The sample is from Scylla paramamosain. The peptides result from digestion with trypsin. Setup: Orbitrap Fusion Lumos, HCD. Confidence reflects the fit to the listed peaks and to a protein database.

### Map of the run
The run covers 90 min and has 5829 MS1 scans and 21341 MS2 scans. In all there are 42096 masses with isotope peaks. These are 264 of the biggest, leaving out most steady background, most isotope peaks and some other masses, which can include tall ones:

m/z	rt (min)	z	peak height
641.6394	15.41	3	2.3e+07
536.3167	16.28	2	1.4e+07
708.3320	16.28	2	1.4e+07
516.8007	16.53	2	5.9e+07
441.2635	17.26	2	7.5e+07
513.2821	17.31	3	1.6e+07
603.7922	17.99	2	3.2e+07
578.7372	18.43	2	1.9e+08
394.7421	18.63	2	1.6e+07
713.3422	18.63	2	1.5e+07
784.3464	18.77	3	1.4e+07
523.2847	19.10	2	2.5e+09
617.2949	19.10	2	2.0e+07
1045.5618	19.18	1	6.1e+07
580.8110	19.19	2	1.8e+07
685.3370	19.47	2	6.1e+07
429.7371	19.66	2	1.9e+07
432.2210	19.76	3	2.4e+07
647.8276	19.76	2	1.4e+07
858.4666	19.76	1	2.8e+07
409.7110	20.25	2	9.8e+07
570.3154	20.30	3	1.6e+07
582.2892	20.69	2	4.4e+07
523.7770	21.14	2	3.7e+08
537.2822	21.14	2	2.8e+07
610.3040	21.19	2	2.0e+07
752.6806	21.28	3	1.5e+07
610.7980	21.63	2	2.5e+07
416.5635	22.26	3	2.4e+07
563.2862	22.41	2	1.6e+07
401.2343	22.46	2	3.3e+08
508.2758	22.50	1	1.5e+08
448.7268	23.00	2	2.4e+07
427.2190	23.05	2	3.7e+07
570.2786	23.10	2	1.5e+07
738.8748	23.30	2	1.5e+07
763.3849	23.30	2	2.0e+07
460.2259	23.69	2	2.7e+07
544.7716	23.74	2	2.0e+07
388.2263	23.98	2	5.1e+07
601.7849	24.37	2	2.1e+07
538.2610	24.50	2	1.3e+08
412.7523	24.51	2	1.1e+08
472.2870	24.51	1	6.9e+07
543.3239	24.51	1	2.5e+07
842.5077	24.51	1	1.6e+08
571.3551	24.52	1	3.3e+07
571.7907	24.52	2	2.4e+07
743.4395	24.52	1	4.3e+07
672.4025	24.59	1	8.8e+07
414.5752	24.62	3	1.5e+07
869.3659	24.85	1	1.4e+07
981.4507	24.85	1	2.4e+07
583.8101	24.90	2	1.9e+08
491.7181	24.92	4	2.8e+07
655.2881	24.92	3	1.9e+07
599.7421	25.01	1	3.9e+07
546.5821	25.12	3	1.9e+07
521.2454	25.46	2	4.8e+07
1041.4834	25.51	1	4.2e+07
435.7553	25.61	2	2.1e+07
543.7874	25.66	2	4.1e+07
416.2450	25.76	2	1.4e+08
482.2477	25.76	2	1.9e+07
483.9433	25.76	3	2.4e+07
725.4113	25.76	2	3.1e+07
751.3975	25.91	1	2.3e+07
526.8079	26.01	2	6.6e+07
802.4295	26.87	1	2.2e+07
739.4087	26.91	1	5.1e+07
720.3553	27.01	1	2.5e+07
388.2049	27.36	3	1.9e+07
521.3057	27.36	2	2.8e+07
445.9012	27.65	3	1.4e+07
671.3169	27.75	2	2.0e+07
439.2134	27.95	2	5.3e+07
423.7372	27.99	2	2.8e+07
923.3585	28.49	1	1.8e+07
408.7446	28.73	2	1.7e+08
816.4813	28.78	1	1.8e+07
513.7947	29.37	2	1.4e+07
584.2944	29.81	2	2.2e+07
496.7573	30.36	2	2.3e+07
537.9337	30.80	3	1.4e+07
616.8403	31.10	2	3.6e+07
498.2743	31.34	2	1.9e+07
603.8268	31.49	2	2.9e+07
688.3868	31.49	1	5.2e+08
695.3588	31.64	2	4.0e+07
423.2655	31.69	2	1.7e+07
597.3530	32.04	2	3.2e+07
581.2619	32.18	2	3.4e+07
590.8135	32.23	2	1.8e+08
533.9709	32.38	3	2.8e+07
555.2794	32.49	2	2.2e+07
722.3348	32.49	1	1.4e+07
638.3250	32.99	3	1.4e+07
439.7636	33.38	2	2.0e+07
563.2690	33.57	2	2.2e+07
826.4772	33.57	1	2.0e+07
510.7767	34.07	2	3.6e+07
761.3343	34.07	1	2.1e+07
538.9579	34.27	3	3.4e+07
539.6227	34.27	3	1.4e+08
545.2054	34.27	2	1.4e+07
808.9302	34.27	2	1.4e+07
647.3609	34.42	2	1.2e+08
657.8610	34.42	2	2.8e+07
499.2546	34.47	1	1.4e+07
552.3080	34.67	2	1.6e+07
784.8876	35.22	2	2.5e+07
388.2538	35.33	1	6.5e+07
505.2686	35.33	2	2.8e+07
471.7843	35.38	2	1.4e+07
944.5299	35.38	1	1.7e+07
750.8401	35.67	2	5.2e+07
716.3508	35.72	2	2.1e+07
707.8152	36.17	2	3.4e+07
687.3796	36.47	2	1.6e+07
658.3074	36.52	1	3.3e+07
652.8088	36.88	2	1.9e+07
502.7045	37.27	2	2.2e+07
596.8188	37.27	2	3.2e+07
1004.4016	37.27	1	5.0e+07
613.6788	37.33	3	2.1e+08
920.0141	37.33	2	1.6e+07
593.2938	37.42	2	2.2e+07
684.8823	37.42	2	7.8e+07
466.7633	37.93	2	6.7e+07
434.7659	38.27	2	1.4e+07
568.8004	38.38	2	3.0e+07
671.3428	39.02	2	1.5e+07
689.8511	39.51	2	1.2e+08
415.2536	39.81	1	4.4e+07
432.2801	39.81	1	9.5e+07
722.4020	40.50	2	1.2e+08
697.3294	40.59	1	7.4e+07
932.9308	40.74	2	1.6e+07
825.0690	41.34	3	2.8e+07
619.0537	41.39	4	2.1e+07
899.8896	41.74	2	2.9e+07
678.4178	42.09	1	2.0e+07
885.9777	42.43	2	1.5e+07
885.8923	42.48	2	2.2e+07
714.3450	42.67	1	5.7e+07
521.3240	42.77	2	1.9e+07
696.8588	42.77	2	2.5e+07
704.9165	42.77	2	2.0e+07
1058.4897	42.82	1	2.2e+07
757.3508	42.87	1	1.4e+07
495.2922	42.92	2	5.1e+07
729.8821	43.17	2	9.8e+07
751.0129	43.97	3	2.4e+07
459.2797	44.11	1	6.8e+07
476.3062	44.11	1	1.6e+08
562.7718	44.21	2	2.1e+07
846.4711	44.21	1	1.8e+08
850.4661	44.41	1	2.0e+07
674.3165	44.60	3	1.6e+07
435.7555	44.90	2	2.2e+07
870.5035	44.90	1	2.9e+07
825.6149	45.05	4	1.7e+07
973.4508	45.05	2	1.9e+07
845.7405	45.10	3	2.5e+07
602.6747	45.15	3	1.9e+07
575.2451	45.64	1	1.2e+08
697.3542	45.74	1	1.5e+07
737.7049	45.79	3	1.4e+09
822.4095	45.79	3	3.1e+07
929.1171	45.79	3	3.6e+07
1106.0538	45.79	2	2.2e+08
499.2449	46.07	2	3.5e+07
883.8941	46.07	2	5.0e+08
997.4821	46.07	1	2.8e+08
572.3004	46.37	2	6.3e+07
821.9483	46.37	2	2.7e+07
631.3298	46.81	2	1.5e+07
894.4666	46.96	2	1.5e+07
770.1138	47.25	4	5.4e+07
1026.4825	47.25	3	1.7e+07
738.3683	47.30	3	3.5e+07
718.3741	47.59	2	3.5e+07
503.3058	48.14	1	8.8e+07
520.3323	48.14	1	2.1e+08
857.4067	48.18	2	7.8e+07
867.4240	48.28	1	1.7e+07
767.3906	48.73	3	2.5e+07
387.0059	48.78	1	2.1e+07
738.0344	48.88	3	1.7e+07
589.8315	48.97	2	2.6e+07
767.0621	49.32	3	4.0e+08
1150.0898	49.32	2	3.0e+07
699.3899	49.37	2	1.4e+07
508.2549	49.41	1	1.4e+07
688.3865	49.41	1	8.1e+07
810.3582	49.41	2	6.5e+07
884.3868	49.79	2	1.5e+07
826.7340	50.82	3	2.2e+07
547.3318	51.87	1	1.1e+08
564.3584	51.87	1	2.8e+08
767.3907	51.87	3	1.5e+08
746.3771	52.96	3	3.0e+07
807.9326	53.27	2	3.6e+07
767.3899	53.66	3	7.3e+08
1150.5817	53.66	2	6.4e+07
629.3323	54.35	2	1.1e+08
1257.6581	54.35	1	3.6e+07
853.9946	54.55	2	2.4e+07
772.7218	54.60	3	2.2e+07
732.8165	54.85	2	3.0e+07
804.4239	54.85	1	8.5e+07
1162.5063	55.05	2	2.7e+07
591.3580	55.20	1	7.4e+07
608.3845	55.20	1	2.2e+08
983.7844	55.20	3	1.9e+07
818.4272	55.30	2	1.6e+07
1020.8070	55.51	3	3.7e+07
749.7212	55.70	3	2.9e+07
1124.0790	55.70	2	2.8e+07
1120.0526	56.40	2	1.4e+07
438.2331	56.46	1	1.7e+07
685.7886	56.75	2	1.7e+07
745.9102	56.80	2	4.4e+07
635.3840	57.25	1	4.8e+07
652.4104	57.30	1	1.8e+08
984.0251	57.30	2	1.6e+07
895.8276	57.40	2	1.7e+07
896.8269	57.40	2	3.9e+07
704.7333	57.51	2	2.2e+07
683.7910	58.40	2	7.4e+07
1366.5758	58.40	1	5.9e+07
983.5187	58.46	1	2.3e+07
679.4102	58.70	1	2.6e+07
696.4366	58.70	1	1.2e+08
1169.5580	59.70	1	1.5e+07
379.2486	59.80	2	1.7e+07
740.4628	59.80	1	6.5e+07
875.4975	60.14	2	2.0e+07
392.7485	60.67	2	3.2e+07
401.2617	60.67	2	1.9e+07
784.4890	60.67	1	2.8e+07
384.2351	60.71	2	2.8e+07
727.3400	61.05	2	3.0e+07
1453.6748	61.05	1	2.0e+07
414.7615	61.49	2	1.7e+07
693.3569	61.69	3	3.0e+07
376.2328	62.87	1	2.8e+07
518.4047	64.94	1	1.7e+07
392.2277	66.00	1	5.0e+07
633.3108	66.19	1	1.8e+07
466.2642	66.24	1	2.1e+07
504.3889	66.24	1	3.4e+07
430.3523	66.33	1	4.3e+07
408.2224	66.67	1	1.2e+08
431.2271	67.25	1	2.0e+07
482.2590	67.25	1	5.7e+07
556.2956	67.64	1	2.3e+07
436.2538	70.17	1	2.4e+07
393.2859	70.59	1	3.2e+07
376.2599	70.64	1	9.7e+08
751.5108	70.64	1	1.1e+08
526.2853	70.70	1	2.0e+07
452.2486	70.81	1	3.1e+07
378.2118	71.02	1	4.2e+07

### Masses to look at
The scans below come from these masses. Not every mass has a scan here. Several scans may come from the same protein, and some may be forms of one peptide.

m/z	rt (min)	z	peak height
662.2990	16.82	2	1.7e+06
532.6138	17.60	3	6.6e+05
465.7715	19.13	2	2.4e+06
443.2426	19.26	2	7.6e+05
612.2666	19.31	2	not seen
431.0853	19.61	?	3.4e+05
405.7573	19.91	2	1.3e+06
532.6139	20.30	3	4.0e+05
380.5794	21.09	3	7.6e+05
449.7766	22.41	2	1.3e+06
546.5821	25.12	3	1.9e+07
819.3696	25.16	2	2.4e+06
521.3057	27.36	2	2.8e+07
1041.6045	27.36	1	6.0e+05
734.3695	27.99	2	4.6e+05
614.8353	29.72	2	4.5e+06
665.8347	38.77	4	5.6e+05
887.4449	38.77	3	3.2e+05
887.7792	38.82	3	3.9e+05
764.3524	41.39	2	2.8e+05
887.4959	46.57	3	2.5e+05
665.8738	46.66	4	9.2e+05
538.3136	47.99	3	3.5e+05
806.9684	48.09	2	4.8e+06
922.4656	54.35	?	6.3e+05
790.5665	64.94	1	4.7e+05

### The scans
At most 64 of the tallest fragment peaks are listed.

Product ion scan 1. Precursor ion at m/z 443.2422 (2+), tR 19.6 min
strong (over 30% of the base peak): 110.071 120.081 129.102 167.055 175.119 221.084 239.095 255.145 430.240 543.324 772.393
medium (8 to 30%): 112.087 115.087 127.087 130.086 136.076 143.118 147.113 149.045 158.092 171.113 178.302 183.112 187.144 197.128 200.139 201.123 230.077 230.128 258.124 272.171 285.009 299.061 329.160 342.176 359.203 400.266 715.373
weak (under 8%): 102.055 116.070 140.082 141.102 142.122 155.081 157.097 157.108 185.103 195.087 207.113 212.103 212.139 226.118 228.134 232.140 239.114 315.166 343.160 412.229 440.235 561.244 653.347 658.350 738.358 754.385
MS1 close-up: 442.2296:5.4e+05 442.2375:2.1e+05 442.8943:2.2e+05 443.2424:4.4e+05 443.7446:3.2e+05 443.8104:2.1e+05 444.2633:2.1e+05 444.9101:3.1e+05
What each peak is:
R-NH3 immonium	112.087
a2	143.118
y1-H2O	157.108
y1-NH3	158.092
b2	171.113
y1	175.119
a3	200.139
y4-NH3^2	207.113
b3	228.134
internal GGD	230.077
y2-NH3	255.145
y2	272.171
a4	315.166
y3-NH3	342.176
b4	343.160
y3	359.203
y4-H2O	412.229
y4	430.240
y5	543.324
y6	658.350
y7	715.373
y8-H2O	754.385
y8	772.393
Interpretation: LGGDLASPR (confidence 99%)

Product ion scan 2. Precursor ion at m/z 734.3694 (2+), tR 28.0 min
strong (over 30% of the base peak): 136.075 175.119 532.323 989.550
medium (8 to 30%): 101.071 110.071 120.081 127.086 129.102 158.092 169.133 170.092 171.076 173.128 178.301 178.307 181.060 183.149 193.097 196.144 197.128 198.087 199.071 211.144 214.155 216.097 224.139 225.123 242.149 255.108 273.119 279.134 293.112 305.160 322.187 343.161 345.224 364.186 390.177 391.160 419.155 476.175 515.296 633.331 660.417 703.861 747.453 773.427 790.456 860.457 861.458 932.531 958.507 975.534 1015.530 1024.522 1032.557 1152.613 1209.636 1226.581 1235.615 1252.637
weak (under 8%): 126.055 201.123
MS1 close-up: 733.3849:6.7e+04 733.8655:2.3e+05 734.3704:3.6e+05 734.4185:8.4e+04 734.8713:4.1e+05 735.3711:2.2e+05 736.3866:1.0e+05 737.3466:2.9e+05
What each peak is:
a1	101.071
F immonium	120.081
Y immonium	136.075
y1-NH3	158.092
y1	175.119
internal PI-CO	183.149
b2-H2O	198.087
b2-NH3	199.071
internal PI	211.144
b2	216.097
b3-H2O	255.108
b3	273.119
y2-NH3	305.160
y2	322.187
b4-NH3	419.155
b5-NH3	476.175
y4-NH3	515.296
y4	532.323
y6-NH3	773.427
y6	790.456
y8-NH3	958.507
y8	975.534
y9-NH3	1015.530
y9	1032.557
y11-NH3	1235.615
y11	1252.637
Interpretation: QSGYGGQSK[+43.0058]PIFR (confidence 65%)

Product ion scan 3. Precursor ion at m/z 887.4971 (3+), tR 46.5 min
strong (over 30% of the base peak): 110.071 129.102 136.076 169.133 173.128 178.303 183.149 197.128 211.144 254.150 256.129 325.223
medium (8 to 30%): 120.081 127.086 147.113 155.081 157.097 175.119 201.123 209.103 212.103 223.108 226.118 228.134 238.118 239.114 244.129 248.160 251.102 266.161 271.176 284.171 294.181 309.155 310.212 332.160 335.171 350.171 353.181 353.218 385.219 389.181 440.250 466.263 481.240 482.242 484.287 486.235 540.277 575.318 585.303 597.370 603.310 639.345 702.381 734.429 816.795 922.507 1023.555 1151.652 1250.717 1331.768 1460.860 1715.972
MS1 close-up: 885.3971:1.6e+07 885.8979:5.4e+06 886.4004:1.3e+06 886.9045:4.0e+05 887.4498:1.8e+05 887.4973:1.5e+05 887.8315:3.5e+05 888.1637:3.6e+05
What each peak is:
H immonium	110.071
y1-H2O	129.102
Y immonium	136.076
y1	147.113
b2-H2O	226.118
internal PGT-H2O	238.118
b2	244.129
internal PVG	254.150
internal PGT	256.129
y2-H2O	266.161
y2	284.171
internal PIV	310.212
internal VSY-H2O	332.160
internal VSY	350.171
internal PGTP	353.181
internal VPVG	353.218
y3	385.219
b4	440.250
internal PGTPI	466.263
y4	484.287
y5	597.370
internal PVGVSY	603.310
y6	734.429
y8	922.507
y9	1023.555
y10	1151.652
y11	1250.717
y13	1460.860
y16	1715.972
Interpretation: [+43.0058]-TVPVGVSYVPGTPIVKTSTHLVTHK (confidence 85%)

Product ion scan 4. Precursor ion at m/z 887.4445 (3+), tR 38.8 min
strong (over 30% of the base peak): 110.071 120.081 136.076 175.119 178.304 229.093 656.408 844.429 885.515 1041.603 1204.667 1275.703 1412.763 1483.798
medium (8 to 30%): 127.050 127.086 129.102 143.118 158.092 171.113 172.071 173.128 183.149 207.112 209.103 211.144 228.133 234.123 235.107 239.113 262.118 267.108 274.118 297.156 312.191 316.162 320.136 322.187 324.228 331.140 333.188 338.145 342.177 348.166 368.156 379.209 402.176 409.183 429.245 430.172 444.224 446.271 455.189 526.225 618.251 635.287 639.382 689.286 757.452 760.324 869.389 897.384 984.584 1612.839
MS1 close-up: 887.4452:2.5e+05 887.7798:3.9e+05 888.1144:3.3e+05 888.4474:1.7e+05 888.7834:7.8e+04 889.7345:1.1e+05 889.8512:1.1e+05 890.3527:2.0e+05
What each peak is:
H immonium	110.071
F immonium	120.081
Y immonium	136.076
a2	143.118
y1-NH3	158.092
b2	171.113
internal GN	172.071
y1	175.119
internal PI-CO	183.149
internal AY-CO	207.112
internal AH	209.103
internal PI	211.144
b3	228.133
internal GGN	229.093
internal NF-CO	234.123
internal AY	235.107
internal TH	239.113
internal NF	262.118
internal HE	267.108
internal TPI	312.191
y3-NH3	316.162
internal HEA-H2O	320.136
internal PII	324.228
y3	333.188
internal HEA	338.145
b4	342.177
internal THE	368.156
internal EAHA	409.183
y4-NH3	429.245
y4	446.271
internal STHE	455.189
y6-NH3	639.382
y6	656.408
y7	757.452
y8	885.515
y9	984.584
y10	1041.603
y11	1204.667
y12	1275.703
y13	1412.763
y14	1483.798
y15	1612.839
Interpretation: LGGNFAYSTHEAHAYGVQTPIIGTR (confidence 99%)

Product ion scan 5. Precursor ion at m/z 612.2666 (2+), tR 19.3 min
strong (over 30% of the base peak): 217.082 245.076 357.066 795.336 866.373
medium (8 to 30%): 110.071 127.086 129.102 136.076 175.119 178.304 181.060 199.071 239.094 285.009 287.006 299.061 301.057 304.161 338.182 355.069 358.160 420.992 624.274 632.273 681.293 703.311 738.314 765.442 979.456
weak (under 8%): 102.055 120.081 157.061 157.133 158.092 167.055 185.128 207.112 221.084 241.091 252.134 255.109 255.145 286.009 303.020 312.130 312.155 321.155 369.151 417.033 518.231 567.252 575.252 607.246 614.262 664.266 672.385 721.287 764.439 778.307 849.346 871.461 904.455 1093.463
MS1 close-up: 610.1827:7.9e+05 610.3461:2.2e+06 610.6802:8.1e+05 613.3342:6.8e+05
What each peak is:
E immonium	102.055
Y immonium	136.076
internal LA-CO	157.133
internal LA	185.128
a2	217.082
b2	245.076
y2-NH3	321.155
y2	338.182
b3	358.160
y5	567.252
y6-NH3	607.246
y6	624.274
y7-NH3	664.266
y7	681.293
y8-NH3	721.287
y8	738.314
y9-NH3	778.307
y9	795.336
y10-NH3	849.346
y10	866.373
y11	979.456
Interpretation: DELAGGGGGGDRY (confidence 99%)

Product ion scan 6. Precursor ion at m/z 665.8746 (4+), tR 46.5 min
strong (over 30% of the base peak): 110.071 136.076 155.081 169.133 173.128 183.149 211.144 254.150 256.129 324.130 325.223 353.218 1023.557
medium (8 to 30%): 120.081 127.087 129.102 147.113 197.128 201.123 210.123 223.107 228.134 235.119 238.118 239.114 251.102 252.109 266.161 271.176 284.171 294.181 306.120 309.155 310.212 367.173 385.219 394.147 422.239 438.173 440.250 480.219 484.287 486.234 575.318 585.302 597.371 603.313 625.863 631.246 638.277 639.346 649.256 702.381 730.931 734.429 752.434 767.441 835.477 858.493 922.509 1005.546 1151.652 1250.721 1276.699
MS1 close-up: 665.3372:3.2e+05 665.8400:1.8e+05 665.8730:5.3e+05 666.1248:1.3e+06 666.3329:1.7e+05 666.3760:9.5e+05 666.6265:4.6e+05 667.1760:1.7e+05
The same neutral mass as scan 3, at another charge and at about the same time. Recurring here: that scan's y3, y4, y5, y6, y8, y9, y10 and y11.
What each peak is:
H immonium	110.071
y1-H2O	129.102
Y immonium	136.076
y1	147.113
internal PGT-H2O	238.118
internal PVG	254.150
internal PGT	256.129
y2-H2O	266.161
y2	284.171
internal PIV	310.212
internal VPVG	353.218
y3	385.219
b4-H2O	422.239
b4	440.250
y4	484.287
y5	597.371
internal PVGVSY	603.313
y11^2	625.863
y13^2	730.931
y6	734.429
y7	835.477
y16^2	858.493
y8	922.509
y9-H2O	1005.546
y9	1023.557
y10	1151.652
y11	1250.721
Interpretation: [+43.0058]-TVPVGVSYVPGTPIVKTSTHLVTHK (confidence 65%)

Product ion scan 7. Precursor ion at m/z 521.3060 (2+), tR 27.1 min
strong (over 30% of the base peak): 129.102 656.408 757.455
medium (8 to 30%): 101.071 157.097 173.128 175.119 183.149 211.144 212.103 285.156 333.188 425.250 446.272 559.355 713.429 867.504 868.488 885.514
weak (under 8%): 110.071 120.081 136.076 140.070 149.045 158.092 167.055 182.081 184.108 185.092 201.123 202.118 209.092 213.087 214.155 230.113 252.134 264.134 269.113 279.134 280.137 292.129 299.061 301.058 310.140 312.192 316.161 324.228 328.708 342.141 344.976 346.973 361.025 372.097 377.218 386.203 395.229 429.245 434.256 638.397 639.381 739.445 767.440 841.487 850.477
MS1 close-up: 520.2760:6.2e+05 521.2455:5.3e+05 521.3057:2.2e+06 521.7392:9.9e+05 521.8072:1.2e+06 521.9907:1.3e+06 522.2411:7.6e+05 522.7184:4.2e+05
Against scan 4, the neutral mass is about 1618.71 Da lighter. The peaks in common include scan 4's y1, y3, y4, y6, y7 and y8.
What each peak is:
Q immonium	101.071
a2	129.102
b2	157.097
y1-NH3	158.092
y1	175.119
internal PI-CO	183.149
internal QT-CO	202.118
internal PI	211.144
internal QT-H2O	212.103
internal QT	230.113
b3	285.156
internal TPI	312.192
y3-NH3	316.161
internal PII	324.228
y6^2	328.708
y3	333.188
b4	386.203
y4-NH3	429.245
y8-H2O^2	434.256
y4	446.272
y5	559.355
y6-H2O	638.397
y6-NH3	639.381
y6	656.408
y7-H2O	739.445
y7	757.455
y8-NH3	868.488
y8	885.514
Interpretation: GVQTPIIGTR (confidence 99%)

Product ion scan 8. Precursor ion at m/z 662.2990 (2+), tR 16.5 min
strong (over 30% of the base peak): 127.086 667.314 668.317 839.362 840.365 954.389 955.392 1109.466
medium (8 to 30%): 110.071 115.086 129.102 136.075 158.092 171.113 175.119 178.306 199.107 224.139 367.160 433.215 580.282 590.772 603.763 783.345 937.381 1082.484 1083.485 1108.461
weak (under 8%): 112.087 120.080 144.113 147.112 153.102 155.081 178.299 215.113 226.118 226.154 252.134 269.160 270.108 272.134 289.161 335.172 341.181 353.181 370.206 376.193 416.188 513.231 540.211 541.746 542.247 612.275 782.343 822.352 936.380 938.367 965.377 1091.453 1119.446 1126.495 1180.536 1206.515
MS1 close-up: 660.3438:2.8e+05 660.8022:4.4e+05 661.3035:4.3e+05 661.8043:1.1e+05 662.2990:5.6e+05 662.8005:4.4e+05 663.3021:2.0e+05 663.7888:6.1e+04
What each peak is:
R-NH3 immonium	112.087
F immonium	120.080
y1-NH3	158.092
a2	171.113
y1	175.119
b2	199.107
y2-NH3	215.113
y3-NH3	272.134
y3	289.161
b3-NH3	353.181
b3	370.206
y4	376.193
y5-NH3	416.188
y5	433.215
y6	580.282
y7	667.314
y8	782.343
y9	839.362
y10-H2O	936.380
y10	954.389
y11-NH3	1108.461
Interpretation: TPK[+43.0058]DGDSFGSGGR (confidence 50%); else [+43.0058]-TPKDGDSFGSGGR (confidence 35%)
The site of the modification is ambiguous.

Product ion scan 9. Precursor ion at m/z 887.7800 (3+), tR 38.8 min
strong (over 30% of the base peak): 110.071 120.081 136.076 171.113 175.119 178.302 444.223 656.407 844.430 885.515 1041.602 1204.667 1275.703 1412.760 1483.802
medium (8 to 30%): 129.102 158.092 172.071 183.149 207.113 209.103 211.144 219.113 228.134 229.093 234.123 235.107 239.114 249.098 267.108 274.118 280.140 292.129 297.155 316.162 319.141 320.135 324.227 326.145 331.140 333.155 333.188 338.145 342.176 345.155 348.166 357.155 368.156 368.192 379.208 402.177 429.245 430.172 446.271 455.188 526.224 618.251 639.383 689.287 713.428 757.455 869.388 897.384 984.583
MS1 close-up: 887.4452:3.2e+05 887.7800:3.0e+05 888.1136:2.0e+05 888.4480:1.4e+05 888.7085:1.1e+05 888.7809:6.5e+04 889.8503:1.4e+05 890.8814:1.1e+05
What each peak is:
H immonium	110.071
F immonium	120.081
Y immonium	136.076
y1-NH3	158.092
b2	171.113
internal GN	172.071
y1	175.119
internal PI-CO	183.149
internal AY-CO	207.113
internal AH	209.103
internal PI	211.144
internal FA	219.113
b3	228.134
internal GGN	229.093
internal AY	235.107
internal TH	239.114
internal HE-H2O	249.098
internal HE	267.108
internal AHA	280.140
internal AYG	292.129
y3-NH3	316.162
internal GNF	319.141
internal HEA-H2O	320.135
internal PII	324.227
internal STH	326.145
internal NFA	333.155
y3	333.188
internal HEA	338.145
b4	342.176
internal THE	368.156
y4-NH3	429.245
y4	446.271
internal STHE	455.188
y6-NH3	639.383
y6	656.407
y7	757.455
y8	885.515
y9	984.583
y10	1041.602
y11	1204.667
y12	1275.703
y13	1412.760
y14	1483.802
Interpretation: LGGNFAYSTHEAHAYGVQTPIIGTR isolated at M+1 (confidence 99%)

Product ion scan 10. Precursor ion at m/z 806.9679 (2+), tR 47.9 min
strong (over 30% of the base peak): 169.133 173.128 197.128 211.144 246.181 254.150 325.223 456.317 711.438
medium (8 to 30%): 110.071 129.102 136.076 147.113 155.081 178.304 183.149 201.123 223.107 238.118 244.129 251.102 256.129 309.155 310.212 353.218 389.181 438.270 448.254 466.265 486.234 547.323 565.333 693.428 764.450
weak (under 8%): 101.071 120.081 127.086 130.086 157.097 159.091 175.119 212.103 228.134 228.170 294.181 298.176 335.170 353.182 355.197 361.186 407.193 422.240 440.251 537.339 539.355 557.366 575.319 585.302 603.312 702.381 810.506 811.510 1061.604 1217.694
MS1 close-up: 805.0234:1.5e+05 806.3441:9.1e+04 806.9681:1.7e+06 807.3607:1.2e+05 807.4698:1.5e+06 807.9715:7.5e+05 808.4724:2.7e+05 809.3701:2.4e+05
What each peak is:
y1-H2O	129.102
y1-NH3	130.086
Y immonium	136.076
y1	147.113
a2	173.128
b2	201.123
y2-H2O	228.170
internal PGT-H2O	238.118
internal GVS	244.129
y2	246.181
internal PVG	254.150
internal PGT	256.129
b3	298.176
internal PIV	310.212
internal PGTP	353.182
internal VPVG	353.218
internal VPGT	355.197
internal GVSY	407.193
internal PVGVS	440.251
y4	456.317
internal PGTPI	466.265
y5-H2O	539.355
y5	557.366
internal PGTPIV	565.333
internal PVGVSY	603.312
y7-H2O	693.428
y7	711.438
y8	810.506
Interpretation: TVPVGVSYVPGTPIVK (confidence 99%)

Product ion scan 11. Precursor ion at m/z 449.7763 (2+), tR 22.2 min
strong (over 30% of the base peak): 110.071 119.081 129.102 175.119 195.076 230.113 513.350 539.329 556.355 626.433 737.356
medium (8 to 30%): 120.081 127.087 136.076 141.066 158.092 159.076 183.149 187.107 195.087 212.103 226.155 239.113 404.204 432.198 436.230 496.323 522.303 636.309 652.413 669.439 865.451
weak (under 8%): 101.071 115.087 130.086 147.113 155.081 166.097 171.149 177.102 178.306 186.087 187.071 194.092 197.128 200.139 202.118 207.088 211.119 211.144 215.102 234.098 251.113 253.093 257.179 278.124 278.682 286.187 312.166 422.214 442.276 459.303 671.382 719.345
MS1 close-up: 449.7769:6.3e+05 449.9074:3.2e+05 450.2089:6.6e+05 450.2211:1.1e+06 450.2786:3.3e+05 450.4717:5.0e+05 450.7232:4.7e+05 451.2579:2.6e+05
What each peak is:
Q immonium	101.071
y1-NH3	158.092
y1	175.119
a2	202.118
b2-H2O	212.103
b2	230.113
y4^2	278.682
y3-NH3	442.276
y3	459.303
y4-NH3	539.329
y4	556.355
y5-NH3	652.413
y5	669.439
Interpretation: TQIPLK[+43.0058]R (confidence 85%)

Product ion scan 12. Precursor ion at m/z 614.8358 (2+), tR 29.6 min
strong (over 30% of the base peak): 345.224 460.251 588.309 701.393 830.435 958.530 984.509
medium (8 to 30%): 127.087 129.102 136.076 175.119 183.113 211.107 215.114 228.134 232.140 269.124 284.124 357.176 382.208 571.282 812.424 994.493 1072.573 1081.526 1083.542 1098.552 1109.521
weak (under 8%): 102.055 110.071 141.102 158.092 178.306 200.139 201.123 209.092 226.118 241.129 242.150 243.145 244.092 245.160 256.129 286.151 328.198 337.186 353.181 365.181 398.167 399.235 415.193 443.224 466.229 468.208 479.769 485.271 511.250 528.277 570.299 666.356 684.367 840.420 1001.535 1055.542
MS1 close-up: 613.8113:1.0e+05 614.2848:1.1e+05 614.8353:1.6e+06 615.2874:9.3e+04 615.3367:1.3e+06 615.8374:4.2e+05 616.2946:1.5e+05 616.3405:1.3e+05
What each peak is:
E immonium	102.055
y1-NH3	158.092
y1	175.119
a2	200.139
b2-NH3	211.107
y2-NH3	215.114
b2	228.134
y2	232.140
internal LQ	242.150
internal QD	244.092
internal NK[+43.0058]	286.151
y3-NH3	328.198
y3	345.224
internal LQD	357.176
b3-NH3	382.208
b3	399.235
internal NK[+43.0058]E	415.193
y4-NH3	443.224
y4	460.251
b4-NH3	511.250
b4	528.277
y5-H2O	570.299
y5-NH3	571.282
y5	588.309
y6-NH3	684.367
y6	701.393
y7-H2O	812.424
y7	830.435
y8-NH3	984.509
y8	1001.535
y9-NH3	1098.552
Interpretation: INK[+43.0058]ELQDLGR (confidence 75%); else [+43.0058]-INKELQDLGR (confidence 15%)
The site of the modification is ambiguous.

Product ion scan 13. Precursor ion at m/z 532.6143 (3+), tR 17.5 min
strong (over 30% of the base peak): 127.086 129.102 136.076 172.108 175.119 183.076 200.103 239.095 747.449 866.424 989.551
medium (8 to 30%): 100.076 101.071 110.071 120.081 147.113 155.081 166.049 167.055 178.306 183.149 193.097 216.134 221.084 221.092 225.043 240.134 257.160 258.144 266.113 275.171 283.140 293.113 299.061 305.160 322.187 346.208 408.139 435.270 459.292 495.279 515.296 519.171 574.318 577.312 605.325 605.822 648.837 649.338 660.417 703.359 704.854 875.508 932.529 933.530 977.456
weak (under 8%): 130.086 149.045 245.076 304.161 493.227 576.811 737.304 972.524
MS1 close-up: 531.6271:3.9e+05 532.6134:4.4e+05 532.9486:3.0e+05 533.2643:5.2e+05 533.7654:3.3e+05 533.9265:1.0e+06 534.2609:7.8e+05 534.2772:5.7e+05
What each peak is:
Q immonium	101.071
F immonium	120.081
Y immonium	136.076
b1	172.108
y1	175.119
b2-NH3	283.140
y2-NH3	305.160
y2	322.187
y3	435.270
y9^2	495.279
y4-NH3	515.296
y10^2	576.811
y11^2	605.325
y11^2 13C	605.822
y12^2	648.837
y5	660.417
y6	747.449
y7	875.508
y8	932.529
y8 13C	933.530
y9-NH3	972.524
y9	989.551
Interpretation: [+43.0058]-KQSGYGGQSKPIFR (confidence 65%); else K[+43.0058]QSGYGGQSKPIFR (confidence 25%)
The site of the modification is ambiguous.

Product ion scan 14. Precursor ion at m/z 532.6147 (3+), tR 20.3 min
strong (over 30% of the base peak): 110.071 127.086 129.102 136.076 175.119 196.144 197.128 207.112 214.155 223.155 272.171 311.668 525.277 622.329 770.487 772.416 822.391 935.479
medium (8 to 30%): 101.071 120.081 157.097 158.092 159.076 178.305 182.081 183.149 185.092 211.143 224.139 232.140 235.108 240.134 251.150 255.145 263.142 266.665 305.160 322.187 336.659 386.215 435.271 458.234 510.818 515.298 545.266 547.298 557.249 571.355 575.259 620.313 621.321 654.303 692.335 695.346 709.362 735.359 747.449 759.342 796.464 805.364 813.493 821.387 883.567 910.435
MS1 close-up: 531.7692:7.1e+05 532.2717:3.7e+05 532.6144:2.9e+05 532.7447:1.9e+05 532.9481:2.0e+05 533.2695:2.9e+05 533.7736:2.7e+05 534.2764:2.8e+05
What each peak is: -
Interpretation: not identified

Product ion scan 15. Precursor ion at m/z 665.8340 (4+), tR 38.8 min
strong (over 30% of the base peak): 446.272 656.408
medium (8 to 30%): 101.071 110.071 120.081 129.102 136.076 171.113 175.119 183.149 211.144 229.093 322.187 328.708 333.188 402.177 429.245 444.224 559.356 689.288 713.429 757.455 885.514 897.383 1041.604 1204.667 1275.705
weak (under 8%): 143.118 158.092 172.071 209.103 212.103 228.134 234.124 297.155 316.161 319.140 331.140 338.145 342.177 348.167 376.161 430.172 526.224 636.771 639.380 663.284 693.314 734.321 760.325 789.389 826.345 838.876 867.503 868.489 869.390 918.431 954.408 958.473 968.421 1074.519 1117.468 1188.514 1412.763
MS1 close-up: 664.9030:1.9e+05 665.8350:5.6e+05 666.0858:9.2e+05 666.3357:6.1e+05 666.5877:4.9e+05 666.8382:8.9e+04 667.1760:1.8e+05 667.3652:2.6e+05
The same neutral mass as scan 4, at another charge and at about the same time. The peaks in common include that scan's y4, y6, y7, y8, y10, y11, y12 and y13.
What each peak is:
Q immonium	101.071
H immonium	110.071
F immonium	120.081
Y immonium	136.076
a2	143.118
y1-NH3	158.092
b2	171.113
internal GN	172.071
y1	175.119
internal PI-CO	183.149
internal AH	209.103
internal PI	211.144
b3	228.134
internal GGN	229.093
y3-NH3	316.161
internal GNF	319.140
y6^2	328.708
y3	333.188
internal HEA	338.145
b4	342.177
internal GGNF	376.161
y4-NH3	429.245
y4	446.272
y5	559.356
y6-NH3	639.380
y6	656.408
b13^2	693.314
y7	757.455
b16^2	838.876
y8-H2O	867.503
y8-NH3	868.489
y8	885.514
y10	1041.604
y11	1204.667
y12	1275.705
y13	1412.763
Interpretation: LGGNFAYSTHEAHAYGVQTPIIGTR (confidence 99%)

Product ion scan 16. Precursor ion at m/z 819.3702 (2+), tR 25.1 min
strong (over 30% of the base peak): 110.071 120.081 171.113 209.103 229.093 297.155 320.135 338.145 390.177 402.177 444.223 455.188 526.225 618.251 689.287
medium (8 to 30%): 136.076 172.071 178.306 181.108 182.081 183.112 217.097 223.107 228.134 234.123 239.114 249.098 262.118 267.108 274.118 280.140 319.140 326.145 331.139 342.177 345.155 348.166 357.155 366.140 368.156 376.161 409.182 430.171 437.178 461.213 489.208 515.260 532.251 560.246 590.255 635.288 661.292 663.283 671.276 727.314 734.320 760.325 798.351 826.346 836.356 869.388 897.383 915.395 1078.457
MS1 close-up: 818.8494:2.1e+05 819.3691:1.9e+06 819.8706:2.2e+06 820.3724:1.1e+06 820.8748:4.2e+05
Relative to scan 15, the neutral mass is about 1022.58 Da lighter. Shared peaks include scan 15's b2, b3 and b4. Shifted by that mass: scan 15's y11 to 182.081 (y1 here), y13 to 390.177 (y3 here).
What each peak is:
H immonium	110.071
F immonium	120.081
Y immonium	136.076
b2	171.113
y1	182.081
b3	228.134
internal GGN	229.093
internal AHA	280.140
internal GNF	319.140
internal HEA-H2O	320.135
internal STH	326.145
internal HEA	338.145
b4	342.177
internal THE	368.156
internal GGNF	376.161
y3	390.177
internal EAHA	409.182
internal STHE	455.188
y4	461.213
internal YSTH	489.208
y5	590.255
y6	727.314
y13^2	734.320
y8-H2O	897.383
y8	915.395
y9	1078.457
Interpretation: LGGNFAYSTHEAHAY (confidence 98%)

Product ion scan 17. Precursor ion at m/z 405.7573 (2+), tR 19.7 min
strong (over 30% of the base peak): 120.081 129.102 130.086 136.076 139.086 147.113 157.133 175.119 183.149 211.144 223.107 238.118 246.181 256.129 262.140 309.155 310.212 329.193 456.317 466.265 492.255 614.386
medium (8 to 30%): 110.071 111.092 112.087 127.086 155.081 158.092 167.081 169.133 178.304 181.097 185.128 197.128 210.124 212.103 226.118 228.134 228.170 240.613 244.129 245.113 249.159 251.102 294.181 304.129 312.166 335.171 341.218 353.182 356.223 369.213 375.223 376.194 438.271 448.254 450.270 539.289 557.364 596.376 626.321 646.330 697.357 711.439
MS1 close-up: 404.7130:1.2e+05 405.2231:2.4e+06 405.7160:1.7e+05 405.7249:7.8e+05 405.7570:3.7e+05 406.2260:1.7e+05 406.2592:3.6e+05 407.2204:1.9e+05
Against scan 10, this peptide measures about 802.42 Da lighter. The peaks in common include scan 10's y1, y2, y4, y5 and y7.
What each peak is:
y1-H2O	129.102
y1-NH3	130.086
y1	147.113
a2	169.133
b2	197.128
y2-H2O	228.170
internal PGT-H2O	238.118
y2	246.181
internal PGT	256.129
internal PIV	310.212
internal PGTP	353.182
y7^2	356.223
internal GTPI	369.213
y4	456.317
internal PGTPI	466.265
y5	557.364
y6-H2O	596.376
y6	614.386
y7	711.439
Interpretation: VPGTPIVK (confidence 99%)

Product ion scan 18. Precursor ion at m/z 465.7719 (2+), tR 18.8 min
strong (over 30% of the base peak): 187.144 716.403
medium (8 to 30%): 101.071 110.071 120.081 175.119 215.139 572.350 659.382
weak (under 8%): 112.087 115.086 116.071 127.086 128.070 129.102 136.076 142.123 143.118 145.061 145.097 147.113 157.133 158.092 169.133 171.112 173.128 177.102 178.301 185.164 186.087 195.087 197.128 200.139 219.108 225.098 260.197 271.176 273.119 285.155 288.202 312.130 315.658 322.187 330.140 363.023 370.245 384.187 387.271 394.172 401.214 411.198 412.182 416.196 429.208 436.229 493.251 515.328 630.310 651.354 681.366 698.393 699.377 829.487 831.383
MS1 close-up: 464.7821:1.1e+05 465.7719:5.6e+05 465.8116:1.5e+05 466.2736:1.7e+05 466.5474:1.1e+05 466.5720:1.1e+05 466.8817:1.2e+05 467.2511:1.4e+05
What each peak is:
Q immonium	101.071
R-NH3 immonium	112.087
internal LG-CO	143.118
internal GS	145.061
y1-NH3	158.092
internal LG	171.112
y1	175.119
internal GQ	186.087
a2	187.144
b2-H2O	197.128
b2	215.139
y2-NH3	271.176
internal SGQ	273.119
internal GQV	285.155
y2	288.202
internal GSGQ	330.140
y3-NH3	370.245
y3	387.271
y4	515.328
y5	572.350
y6	659.382
y7-H2O	698.393
y7-NH3	699.377
y7	716.403
y8	829.487
Interpretation: TLGSGQVIR (confidence 99%)

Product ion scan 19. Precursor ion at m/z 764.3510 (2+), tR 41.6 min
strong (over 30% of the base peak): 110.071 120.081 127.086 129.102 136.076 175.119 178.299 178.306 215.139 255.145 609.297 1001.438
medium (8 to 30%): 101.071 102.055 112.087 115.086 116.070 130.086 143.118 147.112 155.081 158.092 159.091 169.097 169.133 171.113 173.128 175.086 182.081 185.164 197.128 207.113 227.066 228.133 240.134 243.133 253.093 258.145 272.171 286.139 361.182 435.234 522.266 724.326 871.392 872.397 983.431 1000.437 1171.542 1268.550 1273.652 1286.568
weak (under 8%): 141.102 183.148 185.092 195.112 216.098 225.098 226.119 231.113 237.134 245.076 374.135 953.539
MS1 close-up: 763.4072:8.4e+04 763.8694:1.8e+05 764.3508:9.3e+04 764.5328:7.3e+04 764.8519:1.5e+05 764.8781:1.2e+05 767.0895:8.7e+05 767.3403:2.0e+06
What each peak is:
E immonium	102.055
R-NH3 immonium	112.087
F immonium	120.081
Y immonium	136.076
y1-NH3	158.092
y1	175.119
a2	215.139
b2	243.133
y2-NH3	255.145
y2	272.171
internal DGI	286.139
y3	435.234
y4	522.266
y5	609.297
y6	724.326
y7	871.392
y8	1000.437
y11-NH3	1268.550
Interpretation: LEDGIEFDSSYPR (confidence 99%)

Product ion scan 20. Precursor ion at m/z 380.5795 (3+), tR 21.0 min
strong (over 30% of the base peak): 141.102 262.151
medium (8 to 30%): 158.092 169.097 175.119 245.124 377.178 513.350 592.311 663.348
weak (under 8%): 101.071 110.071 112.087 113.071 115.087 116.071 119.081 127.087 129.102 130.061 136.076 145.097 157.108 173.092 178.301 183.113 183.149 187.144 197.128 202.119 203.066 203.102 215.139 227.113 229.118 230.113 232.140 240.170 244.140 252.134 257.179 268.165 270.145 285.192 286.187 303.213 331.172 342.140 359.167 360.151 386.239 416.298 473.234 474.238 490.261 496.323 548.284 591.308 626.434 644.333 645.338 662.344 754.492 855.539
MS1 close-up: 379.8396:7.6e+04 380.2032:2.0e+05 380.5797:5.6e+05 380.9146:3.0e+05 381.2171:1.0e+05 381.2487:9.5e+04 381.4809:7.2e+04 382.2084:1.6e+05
What each peak is:
Q immonium	101.071
R-NH3 immonium	112.087
y1-H2O	157.108
y1-NH3	158.092
y1	175.119
y4^2	257.179
b2-NH3	268.165
b2	285.192
y2-NH3	286.187
y2	303.213
b3	386.239
y3	416.298
y4-NH3	496.323
y4	513.350
y5	626.434
y6	754.492
y7	855.539
Interpretation: IK[+43.0058]TQIPLKR (confidence 75%); else [+43.0058]-IKTQIPLKR (confidence 15%)
The site of the modification is ambiguous.

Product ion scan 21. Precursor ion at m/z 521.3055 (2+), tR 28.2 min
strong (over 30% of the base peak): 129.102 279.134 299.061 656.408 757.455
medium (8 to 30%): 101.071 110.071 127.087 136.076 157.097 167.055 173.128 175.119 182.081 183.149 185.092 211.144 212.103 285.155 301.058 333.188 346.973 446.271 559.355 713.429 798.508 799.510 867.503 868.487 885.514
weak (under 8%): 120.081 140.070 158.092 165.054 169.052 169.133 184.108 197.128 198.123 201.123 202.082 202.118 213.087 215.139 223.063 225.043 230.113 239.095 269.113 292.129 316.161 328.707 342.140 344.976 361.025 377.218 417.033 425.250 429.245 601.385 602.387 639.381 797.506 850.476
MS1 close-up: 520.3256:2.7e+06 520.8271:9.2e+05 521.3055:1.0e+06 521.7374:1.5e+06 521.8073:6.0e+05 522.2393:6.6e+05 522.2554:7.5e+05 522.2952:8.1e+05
Same precursor as scan 7. Recurring here: that scan's y1, y3, y4, y5, y6, y6^2, y7 and y8.
What each peak is:
Q immonium	101.071
a2	129.102
b2	157.097
y1-NH3	158.092
y1	175.119
internal PI-CO	183.149
internal QT-CO	202.118
internal PI	211.144
internal QT-H2O	212.103
internal QT	230.113
b3	285.155
y3-NH3	316.161
y6^2	328.707
y3	333.188
y4-NH3	429.245
y4	446.271
y5	559.355
y6-NH3	639.381
y6	656.408
y7	757.455
y8-NH3	868.487
y8	885.514
Interpretation: GVQTPIIGTR (confidence 99%)

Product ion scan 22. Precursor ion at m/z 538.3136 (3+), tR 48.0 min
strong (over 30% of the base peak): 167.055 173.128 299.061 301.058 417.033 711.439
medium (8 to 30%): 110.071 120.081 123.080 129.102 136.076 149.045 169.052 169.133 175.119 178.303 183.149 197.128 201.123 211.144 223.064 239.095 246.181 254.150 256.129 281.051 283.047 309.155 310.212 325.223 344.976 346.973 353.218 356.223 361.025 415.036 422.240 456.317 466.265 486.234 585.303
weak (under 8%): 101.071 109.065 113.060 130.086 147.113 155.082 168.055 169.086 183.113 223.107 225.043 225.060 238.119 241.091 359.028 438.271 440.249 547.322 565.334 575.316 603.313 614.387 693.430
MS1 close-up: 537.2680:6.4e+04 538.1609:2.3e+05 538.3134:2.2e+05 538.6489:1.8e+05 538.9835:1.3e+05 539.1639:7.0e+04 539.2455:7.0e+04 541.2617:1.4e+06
Same neutral mass as scan 10, at another charge and at about the same time. The peaks in common include scan 10's b2, y1, y2, y4 and y7.
What each peak is:
y1-H2O	129.102
y1-NH3	130.086
Y immonium	136.076
y1	147.113
a2	173.128
b2-H2O	183.113
b2	201.123
internal PGT-H2O	238.119
y2	246.181
internal PVG	254.150
internal PGT	256.129
internal PIV	310.212
internal VPVG	353.218
y7^2	356.223
internal PVGVS	440.249
y4	456.317
internal PGTPI	466.265
internal PGTPIV	565.334
internal PVGVSY	603.313
y6	614.387
y7-H2O	693.430
y7	711.439
Interpretation: TVPVGVSYVPGTPIVK (confidence 90%)

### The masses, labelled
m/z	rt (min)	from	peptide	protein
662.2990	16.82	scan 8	TPK[+43.0058]DGDSFGSGGR (site uncertain)	RanBP2-type domain-containing protein (A0AAW0UFL2)
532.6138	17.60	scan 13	[+43.0058]-KQSGYGGQSKPIFR (site uncertain)	60S ribosomal protein L44 (A0AAW0SNG7)
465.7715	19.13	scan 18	TLGSGQVIR	XK-related protein (A0AAW0SD28)
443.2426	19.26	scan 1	LGGDLASPR	C-type lectin domain-containing protein (A0AAW0TM25)
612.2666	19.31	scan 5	DELAGGGGGGDRY	RanBP2-type domain-containing protein (A0AAW0UFL2)
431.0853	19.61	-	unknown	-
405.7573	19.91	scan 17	VPGTPIVK	Cuticular protein (A0AAW0V4G5)
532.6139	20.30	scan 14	unknown	-
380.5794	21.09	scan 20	IK[+43.0058]TQIPLKR (site uncertain)	60S ribosomal protein L44 (A0AAW0SNG7)
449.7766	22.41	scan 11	TQIPLK[+43.0058]R	60S ribosomal protein L44 (A0AAW0SNG7)
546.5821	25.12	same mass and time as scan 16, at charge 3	LGGNFAYSTHEAHAY	Cuticular protein (A0AAW0V4G5)
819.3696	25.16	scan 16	LGGNFAYSTHEAHAY	Cuticular protein (A0AAW0V4G5)
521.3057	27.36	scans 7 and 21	GVQTPIIGTR	Cuticular protein (A0AAW0V4G5)
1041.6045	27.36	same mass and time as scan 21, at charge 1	GVQTPIIGTR	Cuticular protein (A0AAW0V4G5)
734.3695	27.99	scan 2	QSGYGGQSK[+43.0058]PIFR (uncertain)	60S ribosomal protein L44 (A0AAW0SNG7), if the peptide is right
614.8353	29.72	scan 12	INK[+43.0058]ELQDLGR (site uncertain)	E2 ubiquitin-conjugating enzyme (A0AAW0TP95)
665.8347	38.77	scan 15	LGGNFAYSTHEAHAYGVQTPIIGTR	Cuticular protein (A0AAW0V4G5)
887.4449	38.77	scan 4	LGGNFAYSTHEAHAYGVQTPIIGTR	Cuticular protein (A0AAW0V4G5)
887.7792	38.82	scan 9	LGGNFAYSTHEAHAYGVQTPIIGTR isolated at M+1	Cuticular protein (A0AAW0V4G5)
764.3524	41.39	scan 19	LEDGIEFDSSYPR	XK-related protein (A0AAW0SD28)
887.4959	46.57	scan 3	[+43.0058]-TVPVGVSYVPGTPIVKTSTHLVTHK	Cuticular protein (A0AAW0V4G5)
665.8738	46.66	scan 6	[+43.0058]-TVPVGVSYVPGTPIVKTSTHLVTHK (uncertain)	Cuticular protein (A0AAW0V4G5), if the peptide is right
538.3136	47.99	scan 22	TVPVGVSYVPGTPIVK	Cuticular protein (A0AAW0V4G5)
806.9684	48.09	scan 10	TVPVGVSYVPGTPIVK	Cuticular protein (A0AAW0V4G5)
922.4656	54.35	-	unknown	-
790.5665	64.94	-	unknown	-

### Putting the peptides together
- Scans 3, 4, 7, 9, 10, 15, 16, 17, 21 and 22: 6 peptides of Cuticular protein (O3P69_002010, A0AAW0V4G5). These scans cover residues 183-232 of its 276 residues. Scan 6 may belong here too.
- Scans 5 and 8: 2 peptides of RanBP2-type domain-containing protein (O3P69_004915, A0AAW0UFL2). These scans cover residues 124-136 and 177-189 of its 285 residues.
- Scans 11, 13 and 20: 3 peptides of 60S ribosomal protein L44 (O3P69_009750, A0AAW0SNG7). These scans cover residues 151-164 and 184-192 of its 211 residues. Scan 2 may belong here too.
- Scans 18 and 19: 2 peptides of XK-related protein (O3P69_012007, A0AAW0SD28). These scans cover residues 1022-1034 and 1041-1049 of its 1104 residues.